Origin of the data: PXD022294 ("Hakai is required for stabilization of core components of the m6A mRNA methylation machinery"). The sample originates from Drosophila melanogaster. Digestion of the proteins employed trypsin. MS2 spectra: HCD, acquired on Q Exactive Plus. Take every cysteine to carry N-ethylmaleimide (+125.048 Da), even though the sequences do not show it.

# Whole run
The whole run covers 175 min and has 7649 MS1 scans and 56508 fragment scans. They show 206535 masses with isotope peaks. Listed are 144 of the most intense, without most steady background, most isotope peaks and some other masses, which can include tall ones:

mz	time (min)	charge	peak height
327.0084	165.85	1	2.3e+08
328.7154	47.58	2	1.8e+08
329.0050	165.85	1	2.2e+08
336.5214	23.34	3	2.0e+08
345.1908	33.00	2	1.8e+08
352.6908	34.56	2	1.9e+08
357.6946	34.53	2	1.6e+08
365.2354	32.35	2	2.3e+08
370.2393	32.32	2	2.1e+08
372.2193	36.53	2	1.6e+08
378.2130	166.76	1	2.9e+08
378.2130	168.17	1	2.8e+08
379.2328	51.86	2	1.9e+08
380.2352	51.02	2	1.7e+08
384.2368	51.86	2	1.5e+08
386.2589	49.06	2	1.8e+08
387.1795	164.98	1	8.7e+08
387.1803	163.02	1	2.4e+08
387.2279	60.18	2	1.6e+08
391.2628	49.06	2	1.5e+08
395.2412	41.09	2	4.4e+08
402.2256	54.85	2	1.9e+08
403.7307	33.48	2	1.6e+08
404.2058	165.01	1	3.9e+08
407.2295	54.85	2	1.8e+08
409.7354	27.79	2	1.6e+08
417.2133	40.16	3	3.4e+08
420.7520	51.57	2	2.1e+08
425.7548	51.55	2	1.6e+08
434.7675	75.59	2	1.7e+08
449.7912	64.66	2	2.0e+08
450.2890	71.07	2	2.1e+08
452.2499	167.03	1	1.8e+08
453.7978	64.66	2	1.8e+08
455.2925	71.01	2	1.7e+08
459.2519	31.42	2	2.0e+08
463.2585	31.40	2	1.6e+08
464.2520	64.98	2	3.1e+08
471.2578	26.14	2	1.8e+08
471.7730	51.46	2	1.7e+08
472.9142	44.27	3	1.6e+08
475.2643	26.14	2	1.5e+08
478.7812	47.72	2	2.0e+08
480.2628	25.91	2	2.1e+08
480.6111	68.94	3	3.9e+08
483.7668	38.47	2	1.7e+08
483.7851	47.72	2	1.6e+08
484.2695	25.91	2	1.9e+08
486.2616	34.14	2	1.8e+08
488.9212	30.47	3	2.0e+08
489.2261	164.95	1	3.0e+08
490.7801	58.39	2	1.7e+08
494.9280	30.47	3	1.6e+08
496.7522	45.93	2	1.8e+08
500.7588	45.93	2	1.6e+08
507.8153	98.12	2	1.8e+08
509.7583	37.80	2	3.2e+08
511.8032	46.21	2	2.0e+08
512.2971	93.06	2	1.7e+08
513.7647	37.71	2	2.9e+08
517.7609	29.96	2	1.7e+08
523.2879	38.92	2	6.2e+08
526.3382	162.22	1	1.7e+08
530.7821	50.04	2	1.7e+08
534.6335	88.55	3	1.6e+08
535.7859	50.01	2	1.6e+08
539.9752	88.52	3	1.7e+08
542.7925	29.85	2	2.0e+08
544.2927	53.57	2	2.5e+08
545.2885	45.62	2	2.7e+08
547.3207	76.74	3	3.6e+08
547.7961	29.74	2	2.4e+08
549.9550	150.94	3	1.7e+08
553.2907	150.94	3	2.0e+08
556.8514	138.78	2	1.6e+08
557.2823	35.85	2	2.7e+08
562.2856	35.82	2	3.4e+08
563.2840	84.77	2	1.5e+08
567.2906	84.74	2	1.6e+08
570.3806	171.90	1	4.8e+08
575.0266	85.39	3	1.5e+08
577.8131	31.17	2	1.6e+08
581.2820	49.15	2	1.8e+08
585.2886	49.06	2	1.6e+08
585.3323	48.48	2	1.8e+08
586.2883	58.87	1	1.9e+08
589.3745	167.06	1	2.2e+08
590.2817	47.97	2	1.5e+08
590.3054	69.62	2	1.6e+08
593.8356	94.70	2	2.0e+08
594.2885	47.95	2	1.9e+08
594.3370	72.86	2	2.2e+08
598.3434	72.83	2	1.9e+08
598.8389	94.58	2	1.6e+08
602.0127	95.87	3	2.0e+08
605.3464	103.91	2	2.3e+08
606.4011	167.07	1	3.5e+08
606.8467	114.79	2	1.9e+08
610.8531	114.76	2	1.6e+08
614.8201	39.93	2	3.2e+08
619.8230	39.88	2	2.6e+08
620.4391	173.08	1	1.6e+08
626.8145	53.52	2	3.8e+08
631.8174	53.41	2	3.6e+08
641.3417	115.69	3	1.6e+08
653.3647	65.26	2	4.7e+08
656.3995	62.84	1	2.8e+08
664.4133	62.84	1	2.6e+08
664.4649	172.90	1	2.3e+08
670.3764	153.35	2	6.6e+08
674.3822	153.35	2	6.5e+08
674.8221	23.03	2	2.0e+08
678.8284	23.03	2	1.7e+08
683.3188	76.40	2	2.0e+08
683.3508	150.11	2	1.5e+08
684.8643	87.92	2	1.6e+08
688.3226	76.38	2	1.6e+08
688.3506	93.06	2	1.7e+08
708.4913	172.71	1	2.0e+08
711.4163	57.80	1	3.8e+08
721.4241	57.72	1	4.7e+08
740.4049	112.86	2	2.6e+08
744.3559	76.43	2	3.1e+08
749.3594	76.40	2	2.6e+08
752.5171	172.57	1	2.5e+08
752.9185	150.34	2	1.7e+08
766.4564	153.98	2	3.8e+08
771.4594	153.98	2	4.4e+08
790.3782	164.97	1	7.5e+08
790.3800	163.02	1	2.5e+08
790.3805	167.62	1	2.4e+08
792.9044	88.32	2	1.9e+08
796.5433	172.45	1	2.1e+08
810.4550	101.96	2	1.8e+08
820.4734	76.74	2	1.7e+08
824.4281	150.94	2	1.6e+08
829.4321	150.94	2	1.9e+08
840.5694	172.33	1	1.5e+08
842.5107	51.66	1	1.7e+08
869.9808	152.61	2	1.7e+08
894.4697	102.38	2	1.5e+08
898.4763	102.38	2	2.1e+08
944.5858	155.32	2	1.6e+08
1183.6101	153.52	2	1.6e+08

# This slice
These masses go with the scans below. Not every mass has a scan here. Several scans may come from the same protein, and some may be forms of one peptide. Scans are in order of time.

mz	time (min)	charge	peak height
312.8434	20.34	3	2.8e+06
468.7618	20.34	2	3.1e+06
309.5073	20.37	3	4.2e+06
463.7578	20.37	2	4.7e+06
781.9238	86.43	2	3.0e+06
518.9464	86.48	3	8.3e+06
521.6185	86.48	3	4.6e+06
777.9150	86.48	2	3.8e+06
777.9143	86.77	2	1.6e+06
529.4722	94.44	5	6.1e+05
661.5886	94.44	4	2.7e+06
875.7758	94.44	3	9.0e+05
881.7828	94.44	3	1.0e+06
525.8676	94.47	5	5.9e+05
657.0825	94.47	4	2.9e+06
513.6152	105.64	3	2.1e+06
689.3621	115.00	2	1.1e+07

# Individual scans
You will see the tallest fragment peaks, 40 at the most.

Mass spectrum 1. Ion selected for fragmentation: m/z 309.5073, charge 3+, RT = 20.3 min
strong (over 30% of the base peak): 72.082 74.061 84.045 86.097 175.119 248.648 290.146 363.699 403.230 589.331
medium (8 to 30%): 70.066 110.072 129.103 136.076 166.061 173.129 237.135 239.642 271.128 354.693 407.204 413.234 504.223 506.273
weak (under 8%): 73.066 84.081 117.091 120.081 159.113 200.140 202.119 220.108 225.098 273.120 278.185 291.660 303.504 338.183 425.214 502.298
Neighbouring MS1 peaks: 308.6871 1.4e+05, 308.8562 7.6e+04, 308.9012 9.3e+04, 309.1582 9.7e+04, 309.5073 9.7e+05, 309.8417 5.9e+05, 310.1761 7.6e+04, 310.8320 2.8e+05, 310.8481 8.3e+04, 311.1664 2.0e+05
Interpretation: TVHSVIDR
Assignment confidence: firm
Runners-up: none close
Source protein: N-acetylgalactosaminyltransferase 7 (Pgant7, Q8MV48) (or a close relative)
Peak annotations: 175.119 = y1 | 290.146 = y2 | 403.230 = y3 | 202.119 = y3 2+ | 502.298 = y4 | 589.331 = y5 | 363.699 = y6 2+ | 413.234 = y7 2+ | 338.183 = b3 | 425.214 = b4 | 273.120 = y2-NH3 | 354.693 = y6-H2O 2+ | 407.204 = b4-H2O | 506.273 = b5-H2O | 74.061 = a1 | 173.129 = a2 | 303.504 = p-H2O 3+ | 225.098 = HS internal | 237.135 = VH internal | 72.082 = Imm-V | 86.097 = Imm-L/I | 110.072 = Imm-H

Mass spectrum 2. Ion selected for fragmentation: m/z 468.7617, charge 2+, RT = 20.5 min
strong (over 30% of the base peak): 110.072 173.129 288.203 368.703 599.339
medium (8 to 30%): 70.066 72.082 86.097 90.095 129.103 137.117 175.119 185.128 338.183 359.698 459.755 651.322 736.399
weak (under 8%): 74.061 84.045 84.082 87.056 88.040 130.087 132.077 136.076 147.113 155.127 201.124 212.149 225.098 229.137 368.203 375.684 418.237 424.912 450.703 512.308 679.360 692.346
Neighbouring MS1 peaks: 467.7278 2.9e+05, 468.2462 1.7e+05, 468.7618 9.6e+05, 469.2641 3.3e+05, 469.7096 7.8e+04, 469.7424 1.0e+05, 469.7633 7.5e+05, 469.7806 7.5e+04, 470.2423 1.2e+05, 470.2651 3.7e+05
Relative to scan 1, this peptide measures about 10.01 Da heavier. The peaks in common include that scan's b3. Moved by the same mass, divided by the ion's charge: that scan's y1 to 185.128, y4 to 512.308, y5 to 599.339, y6 2+ to 368.703, y7 2+ to 418.237.
Interpretation: TVHSVIDR(+10.01)
Assignment confidence: firm
Runners-up: none close
Source protein: N-acetylgalactosaminyltransferase 7 (Pgant7, Q8MV48) (or a close relative)
Peak annotations: 185.128 = y1 | 512.308 = y4 | 599.339 = y5 | 736.399 = y6 | 368.703 = y6 2+ | 418.237 = y7 2+ | 201.124 = b2 | 338.183 = b3 | 359.698 = y6-H2O 2+ | 74.061 = a1 | 173.129 = a2 | 459.755 = p-H2O 2+ | 225.098 = HS internal | 72.082 = Imm-V | 86.097 = Imm-L/I | 88.040 = Imm-D | 110.072 = Imm-H

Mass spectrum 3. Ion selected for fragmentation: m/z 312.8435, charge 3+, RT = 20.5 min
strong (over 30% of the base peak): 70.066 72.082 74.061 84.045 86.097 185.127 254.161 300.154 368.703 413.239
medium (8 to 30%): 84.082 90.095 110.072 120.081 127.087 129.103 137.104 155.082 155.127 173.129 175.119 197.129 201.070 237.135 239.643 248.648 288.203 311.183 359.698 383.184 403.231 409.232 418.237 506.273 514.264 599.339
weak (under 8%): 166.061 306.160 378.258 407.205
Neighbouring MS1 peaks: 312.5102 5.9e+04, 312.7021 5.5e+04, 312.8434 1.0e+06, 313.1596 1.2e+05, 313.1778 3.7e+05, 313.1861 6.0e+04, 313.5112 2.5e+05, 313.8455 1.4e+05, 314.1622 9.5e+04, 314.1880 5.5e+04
Same neutral mass as scan 2, in a different charge state and at about the same time. Shared peaks include that scan's y1, y5, y6 2+ and y7 2+.
Interpretation: TVHSVIDR(+10.01)
Assignment confidence: firm
Runners-up: none close
Source protein: N-acetylgalactosaminyltransferase 7 (Pgant7, Q8MV48) (or a close relative)
Peak annotations: 185.127 = y1 | 300.154 = y2 | 413.239 = y3 | 599.339 = y5 | 368.703 = y6 2+ | 418.237 = y7 2+ | 359.698 = y6-H2O 2+ | 409.232 = y7-H2O 2+ | 407.205 = b4-H2O | 506.273 = b5-H2O | 74.061 = a1 | 173.129 = a2 | 237.135 = VH internal | 72.082 = Imm-V | 86.097 = Imm-L/I | 110.072 = Imm-H

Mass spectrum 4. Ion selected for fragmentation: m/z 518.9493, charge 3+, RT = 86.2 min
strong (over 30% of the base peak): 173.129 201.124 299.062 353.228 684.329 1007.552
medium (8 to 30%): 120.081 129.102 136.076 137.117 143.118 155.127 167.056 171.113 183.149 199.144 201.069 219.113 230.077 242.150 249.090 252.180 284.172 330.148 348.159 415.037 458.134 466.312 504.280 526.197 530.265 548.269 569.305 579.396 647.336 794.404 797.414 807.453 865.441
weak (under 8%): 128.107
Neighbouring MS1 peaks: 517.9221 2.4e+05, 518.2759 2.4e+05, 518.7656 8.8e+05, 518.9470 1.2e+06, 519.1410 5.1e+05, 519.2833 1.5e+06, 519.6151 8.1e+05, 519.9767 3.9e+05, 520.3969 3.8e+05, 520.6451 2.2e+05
Interpretation: TVM(+15.99)TVPIIDGIDHK
Assignment confidence: good
Runners-up: none close
Source protein: N-acetylgalactosaminyltransferase 7 (Pgant7, Q8MV48)
Peak annotations: 284.172 = y2 | 569.305 = y5 | 684.329 = y6 | 797.414 = y7 | 1007.552 = y9 | 504.280 = y9 2+ | 201.124 = b2 | 348.159 = b3 | 129.102 = y1-H2O | 330.148 = b3-H2O | 530.265 = b5-H2O | 173.129 = a2 | 143.118 = GI-CO internal | 171.113 = GI internal | 249.090 = M(+15.99)T internal

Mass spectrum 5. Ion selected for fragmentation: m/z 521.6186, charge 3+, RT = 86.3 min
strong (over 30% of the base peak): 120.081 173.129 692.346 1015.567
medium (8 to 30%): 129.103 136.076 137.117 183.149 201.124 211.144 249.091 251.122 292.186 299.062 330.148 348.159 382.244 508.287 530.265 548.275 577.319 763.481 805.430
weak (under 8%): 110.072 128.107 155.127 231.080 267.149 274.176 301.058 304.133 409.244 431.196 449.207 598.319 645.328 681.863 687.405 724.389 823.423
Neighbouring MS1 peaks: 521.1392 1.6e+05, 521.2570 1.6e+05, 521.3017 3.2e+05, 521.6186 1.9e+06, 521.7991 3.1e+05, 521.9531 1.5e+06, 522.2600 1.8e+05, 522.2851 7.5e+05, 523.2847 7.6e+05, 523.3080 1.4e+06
Compared with scan 4, this peptide measures about 8.01 Da heavier. The peaks in common include scan 4's b2 and b3. Moved by the same mass: that scan's y2 to 292.186, y5 to 577.319, y6 to 692.346, y7 to 805.430, y9 to 1015.567.
Interpretation: TVM(+15.99)TVPIIDGIDHK(+8.01)
Assignment confidence: firm
Runners-up: none close
Source protein: N-acetylgalactosaminyltransferase 7 (Pgant7, Q8MV48)
Peak annotations: 155.127 = y1 | 292.186 = y2 | 577.319 = y5 | 692.346 = y6 | 805.430 = y7 | 1015.567 = y9 | 508.287 = y9 2+ | 681.863 = y12 2+ | 201.124 = b2 | 348.159 = b3 | 449.207 = b4 | 548.275 = b5 | 645.328 = b6 | 137.117 = y1-H2O | 274.176 = y2-H2O | 330.148 = b3-H2O | 431.196 = b4-H2O | 530.265 = b5-H2O | 173.129 = a2 | 183.149 = PI-CO internal | 211.144 = PI internal | 231.080 = M(+15.99)T-H2O internal | 249.091 = M(+15.99)T internal | 110.072 = Imm-H

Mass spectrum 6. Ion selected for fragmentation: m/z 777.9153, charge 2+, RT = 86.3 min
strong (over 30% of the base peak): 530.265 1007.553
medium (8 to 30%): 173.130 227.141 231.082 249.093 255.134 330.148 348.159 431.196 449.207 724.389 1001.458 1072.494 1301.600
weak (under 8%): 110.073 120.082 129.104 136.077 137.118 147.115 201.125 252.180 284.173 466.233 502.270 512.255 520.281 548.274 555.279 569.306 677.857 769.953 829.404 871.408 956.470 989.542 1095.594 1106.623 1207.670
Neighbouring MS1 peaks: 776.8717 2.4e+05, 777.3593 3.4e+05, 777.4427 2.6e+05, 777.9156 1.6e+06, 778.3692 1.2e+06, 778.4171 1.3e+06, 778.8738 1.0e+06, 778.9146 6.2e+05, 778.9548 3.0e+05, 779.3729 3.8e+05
Same neutral mass as scan 4, at another charge and at about the same time. Shared peaks include scan 4's b2, b3, y2, y5 and y9.
Interpretation: TVM(+15.99)TVPIIDGIDHK
Assignment confidence: firm
Runners-up: none close
Source protein: N-acetylgalactosaminyltransferase 7 (Pgant7, Q8MV48)
Peak annotations: 147.115 = y1 | 284.173 = y2 | 569.306 = y5 | 1007.553 = y9 | 1106.623 = y10 | 1207.670 = y11 | 677.857 = y12 2+ | 201.125 = b2 | 348.159 = b3 | 449.207 = b4 | 548.274 = b5 | 129.104 = y1-H2O | 989.542 = y9-H2O | 330.148 = b3-H2O | 431.196 = b4-H2O | 530.265 = b5-H2O | 173.130 = a2 | 520.281 = a5 | 231.082 = M(+15.99)T-H2O internal | 249.093 = M(+15.99)T internal | 110.073 = Imm-H

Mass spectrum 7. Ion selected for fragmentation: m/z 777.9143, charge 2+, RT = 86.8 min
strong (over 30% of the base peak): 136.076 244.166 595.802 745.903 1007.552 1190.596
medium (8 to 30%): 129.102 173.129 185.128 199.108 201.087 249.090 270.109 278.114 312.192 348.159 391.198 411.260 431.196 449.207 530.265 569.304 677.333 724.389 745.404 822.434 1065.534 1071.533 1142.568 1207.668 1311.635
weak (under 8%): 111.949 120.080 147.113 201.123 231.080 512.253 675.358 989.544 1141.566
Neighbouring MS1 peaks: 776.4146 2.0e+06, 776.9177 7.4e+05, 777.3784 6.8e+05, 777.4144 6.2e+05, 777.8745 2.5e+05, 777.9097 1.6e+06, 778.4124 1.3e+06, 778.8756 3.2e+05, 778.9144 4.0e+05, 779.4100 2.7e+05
The same precursor as scan 6 and at about the same time. The peaks in common include that scan's b2, b3, b4, y1, y5, y9 and y11.
Interpretation: TVM(+15.99)TVPIIDGIDHK
Assignment confidence: good
Runners-up: none close
Source protein: N-acetylgalactosaminyltransferase 7 (Pgant7, Q8MV48)
Peak annotations: 147.113 = y1 | 569.304 = y5 | 1007.552 = y9 | 1207.668 = y11 | 201.123 = b2 | 348.159 = b3 | 449.207 = b4 | 129.102 = y1-H2O | 989.544 = y9-H2O | 431.196 = b4-H2O | 530.265 = b5-H2O | 173.129 = a2 | 411.260 = TVPI internal

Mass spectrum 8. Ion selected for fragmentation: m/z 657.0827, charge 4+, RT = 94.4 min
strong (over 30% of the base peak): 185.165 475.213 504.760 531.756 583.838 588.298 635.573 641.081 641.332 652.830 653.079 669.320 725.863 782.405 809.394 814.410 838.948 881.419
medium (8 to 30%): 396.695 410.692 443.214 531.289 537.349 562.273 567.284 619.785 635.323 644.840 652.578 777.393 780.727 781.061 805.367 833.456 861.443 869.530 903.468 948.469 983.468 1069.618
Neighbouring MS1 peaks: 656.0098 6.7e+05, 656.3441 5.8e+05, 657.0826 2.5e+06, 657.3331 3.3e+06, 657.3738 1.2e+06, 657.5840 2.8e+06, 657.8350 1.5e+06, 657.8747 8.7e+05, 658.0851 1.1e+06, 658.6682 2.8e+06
Interpretation: SPTHM(+15.99)LHEIILVDDFSDKENLR
Assignment confidence: firm
Runners-up: none close
Source protein: N-acetylgalactosaminyltransferase 7 (Pgant7, Q8MV48)
Peak annotations: 531.289 = y4 | 861.443 = y7 | 504.760 = y8 2+ | 562.273 = y9 2+ | 619.785 = y10 2+ | 669.320 = y11 2+ | 725.863 = y12 2+ | 782.405 = y13 2+ | 838.948 = y14 2+ | 903.468 = y15 2+ | 780.727 = y19 3+ | 814.410 = y20 3+ | 635.323 = y21 4+ | 410.692 = b7 2+ | 475.213 = b8 2+ | 531.756 = b9 2+ | 588.298 = b10 2+ | 644.840 = b11 2+ | 809.394 = b14 2+ | 641.081 = p-CH4SO 4+ | 652.578 = p-H2O 4+ | 652.830 = p-NH3 4+ | 443.214 = LVDD internal | 635.573 = y21 4+ isotope | 641.332 = p-CH4SO 4+ isotope | 653.079 = p-NH3 4+ isotope | 781.061 = y19 3+ isotope

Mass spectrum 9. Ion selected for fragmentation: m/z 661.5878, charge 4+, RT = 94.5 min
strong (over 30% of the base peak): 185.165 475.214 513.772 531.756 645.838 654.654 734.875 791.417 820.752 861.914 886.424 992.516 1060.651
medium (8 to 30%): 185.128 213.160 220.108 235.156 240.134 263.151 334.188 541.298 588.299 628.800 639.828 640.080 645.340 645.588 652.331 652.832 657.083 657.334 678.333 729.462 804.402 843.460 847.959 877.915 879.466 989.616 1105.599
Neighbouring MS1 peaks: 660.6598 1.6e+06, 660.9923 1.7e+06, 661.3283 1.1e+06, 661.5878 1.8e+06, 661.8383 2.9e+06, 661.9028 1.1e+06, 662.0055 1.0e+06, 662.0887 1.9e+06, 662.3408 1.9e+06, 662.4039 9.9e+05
Against scan 8, the neutral mass is about 18.02 Da heavier. The peaks in common include scan 8's b8 2+, b9 2+ and b10 2+. Shifted by that mass, divided by the ion's charge: that scan's y7 to 879.466, y8 2+ to 513.772, y10 2+ to 628.800, y11 2+ to 678.333, y12 2+ to 734.875.
Interpretation: SPTHM(+15.99)LHEIILVDDFSDK(+8.01)ENLR(+10.01)
Assignment confidence: good
Runners-up: none close
Source protein: N-acetylgalactosaminyltransferase 7 (Pgant7, Q8MV48)
Peak annotations: 185.128 = y1 | 541.298 = y4 | 879.466 = y7 | 513.772 = y8 2+ | 628.800 = y10 2+ | 678.333 = y11 2+ | 734.875 = y12 2+ | 791.417 = y13 2+ | 847.959 = y14 2+ | 639.828 = y21 4+ | 475.214 = b8 2+ | 531.756 = b9 2+ | 588.299 = b10 2+ | 645.588 = p-CH4SO 4+ | 657.083 = p-H2O 4+ | 657.334 = p-NH3 4+ | 640.080 = y21 4+ isotope | 645.838 = p-CH4SO 4+ isotope

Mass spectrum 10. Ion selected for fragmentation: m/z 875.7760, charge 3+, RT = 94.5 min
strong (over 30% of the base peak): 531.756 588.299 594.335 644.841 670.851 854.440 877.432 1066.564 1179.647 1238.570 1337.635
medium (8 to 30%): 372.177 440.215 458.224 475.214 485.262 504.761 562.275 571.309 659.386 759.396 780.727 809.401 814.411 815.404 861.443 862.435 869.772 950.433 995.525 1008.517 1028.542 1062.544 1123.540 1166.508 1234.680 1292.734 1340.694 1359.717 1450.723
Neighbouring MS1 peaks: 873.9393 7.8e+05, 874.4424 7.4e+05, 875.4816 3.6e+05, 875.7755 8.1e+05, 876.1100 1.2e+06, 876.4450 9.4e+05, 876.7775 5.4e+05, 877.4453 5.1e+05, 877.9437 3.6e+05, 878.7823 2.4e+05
The same neutral mass as scan 8, in a different charge state and at about the same time. The peaks in common include scan 8's b10 2+, b11 2+, b14 2+, y7, y8 2+, y9 2+, y19 3+ and y20 3+.
Interpretation: SPTHM(+15.99)LHEIILVDDFSDKENLR
Assignment confidence: good
Runners-up: none close
Source protein: N-acetylgalactosaminyltransferase 7 (Pgant7, Q8MV48)
Peak annotations: 659.386 = y5 | 861.443 = y7 | 1008.517 = y8 | 504.761 = y8 2+ | 1123.540 = y9 | 562.275 = y9 2+ | 1238.570 = y10 | 1337.635 = y11 | 1450.723 = y12 | 1028.542 = y17 2+ | 780.727 = y19 3+ | 814.411 = y20 3+ | 475.214 = b8 2+ | 531.756 = b9 2+ | 588.299 = b10 2+ | 644.841 = b11 2+ | 809.401 = b14 2+ | 854.440 = p-CH4SO 3+ | 869.772 = p-H2O 3+

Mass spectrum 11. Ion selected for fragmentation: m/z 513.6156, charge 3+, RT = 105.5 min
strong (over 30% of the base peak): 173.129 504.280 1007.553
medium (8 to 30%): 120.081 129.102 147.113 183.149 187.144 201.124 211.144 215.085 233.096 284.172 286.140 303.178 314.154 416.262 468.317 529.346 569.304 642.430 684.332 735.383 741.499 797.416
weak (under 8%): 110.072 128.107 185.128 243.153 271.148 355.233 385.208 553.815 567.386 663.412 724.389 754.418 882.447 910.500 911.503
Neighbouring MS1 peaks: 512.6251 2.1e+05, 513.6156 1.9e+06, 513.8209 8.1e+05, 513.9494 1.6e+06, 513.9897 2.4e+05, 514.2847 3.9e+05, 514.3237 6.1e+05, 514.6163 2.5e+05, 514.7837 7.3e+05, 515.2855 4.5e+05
Against scan 7, the neutral mass is about 15.99 Da lighter. Shared peaks include scan 7's b2, y1, y5 and y9.
Interpretation: TVMTVPIIDGIDHK
Assignment confidence: firm
Runners-up: none close
Source protein: N-acetylgalactosaminyltransferase 7 (Pgant7, Q8MV48)
Peak annotations: 147.113 = y1 | 284.172 = y2 | 569.304 = y5 | 684.332 = y6 | 797.416 = y7 | 910.500 = y8 | 1007.553 = y9 | 504.280 = y9 2+ | 553.815 = y10 2+ | 201.124 = b2 | 129.102 = y1-H2O | 314.154 = b3-H2O | 173.129 = a2 | 183.149 = PI-CO internal | 211.144 = PI internal | 215.085 = MT-H2O internal | 233.096 = MT internal | 110.072 = Imm-H | 911.503 = y8 isotope
Another precursor seems to contribute: ADVVLLLGAR, charge 2, m/z 513.82; its peaks: 286.140 = b3 | 303.178 = y3 | 385.208 = b4 | 416.262 = y4 | 529.346 = y5 | 642.430 = y6 | 741.499 = y7

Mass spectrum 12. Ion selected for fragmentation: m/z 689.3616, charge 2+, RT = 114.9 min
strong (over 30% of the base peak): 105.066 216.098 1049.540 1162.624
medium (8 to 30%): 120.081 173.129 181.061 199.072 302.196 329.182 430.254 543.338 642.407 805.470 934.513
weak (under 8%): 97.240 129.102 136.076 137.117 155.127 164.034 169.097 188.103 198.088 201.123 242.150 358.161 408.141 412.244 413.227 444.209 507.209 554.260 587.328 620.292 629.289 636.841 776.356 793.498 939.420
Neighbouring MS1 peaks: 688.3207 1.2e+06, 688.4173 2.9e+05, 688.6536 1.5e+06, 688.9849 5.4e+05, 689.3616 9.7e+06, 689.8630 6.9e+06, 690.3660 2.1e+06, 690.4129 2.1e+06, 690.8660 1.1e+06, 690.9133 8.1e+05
Interpretation: SQLDEYVLQFK(+8.01)
Assignment confidence: firm
Runners-up: none close
Source protein: N-acetylgalactosaminyltransferase 7 (Pgant7, Q8MV48)
Peak annotations: 155.127 = y1 | 302.196 = y2 | 430.254 = y3 | 543.338 = y4 | 642.407 = y5 | 805.470 = y6 | 934.513 = y7 | 1049.540 = y8 | 1162.624 = y9 | 216.098 = b2 | 329.182 = b3 | 444.209 = b4 | 137.117 = y1-H2O | 412.244 = y3-H2O | 413.227 = y3-NH3 | 636.841 = y10-H2O 2+ | 198.088 = b2-H2O | 199.072 = b2-NH3 | 188.103 = a2 | 242.150 = QL internal | 358.161 = LDE internal | 408.141 = DEY internal | 507.209 = DEYV internal | 120.081 = Imm-F | 136.076 = Imm-Y

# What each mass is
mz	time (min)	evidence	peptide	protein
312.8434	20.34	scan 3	TVHSVIDR(+10.01)	Pgant7 (or a close relative)
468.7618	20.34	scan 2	TVHSVIDR(+10.01)	Pgant7 (or a close relative)
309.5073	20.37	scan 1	TVHSVIDR	Pgant7 (or a close relative)
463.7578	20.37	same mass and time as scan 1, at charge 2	TVHSVIDR	Pgant7 (or a close relative)
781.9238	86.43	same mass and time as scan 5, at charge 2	TVM(+15.99)TVPIIDGIDHK(+8.01)	Pgant7
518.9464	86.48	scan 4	TVM(+15.99)TVPIIDGIDHK	Pgant7
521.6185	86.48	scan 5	TVM(+15.99)TVPIIDGIDHK(+8.01)	Pgant7
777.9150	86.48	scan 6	TVM(+15.99)TVPIIDGIDHK	Pgant7
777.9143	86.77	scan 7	TVM(+15.99)TVPIIDGIDHK	Pgant7
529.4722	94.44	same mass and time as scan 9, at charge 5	SPTHM(+15.99)LHEIILVDDFSDK(+8.01)ENLR(+10.01)	Pgant7
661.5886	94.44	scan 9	SPTHM(+15.99)LHEIILVDDFSDK(+8.01)ENLR(+10.01)	Pgant7
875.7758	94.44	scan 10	SPTHM(+15.99)LHEIILVDDFSDKENLR	Pgant7
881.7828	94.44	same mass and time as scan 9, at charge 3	SPTHM(+15.99)LHEIILVDDFSDK(+8.01)ENLR(+10.01)	Pgant7
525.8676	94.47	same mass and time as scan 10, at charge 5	SPTHM(+15.99)LHEIILVDDFSDKENLR	Pgant7
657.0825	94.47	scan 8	SPTHM(+15.99)LHEIILVDDFSDKENLR	Pgant7
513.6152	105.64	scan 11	TVMTVPIIDGIDHK	Pgant7
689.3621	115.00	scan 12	SQLDEYVLQFK(+8.01)	Pgant7

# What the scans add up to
- Scans 1, 2, 3, 4, 5, 6, 7, 8, 9, 10, 11 and 12: 4 peptides of N-acetylgalactosaminyltransferase 7 (Pgant7, Q8MV48). These scans cover residues 161-201 and 257-270 of its 591 residues. 1 of the peptides could also come from a close relative.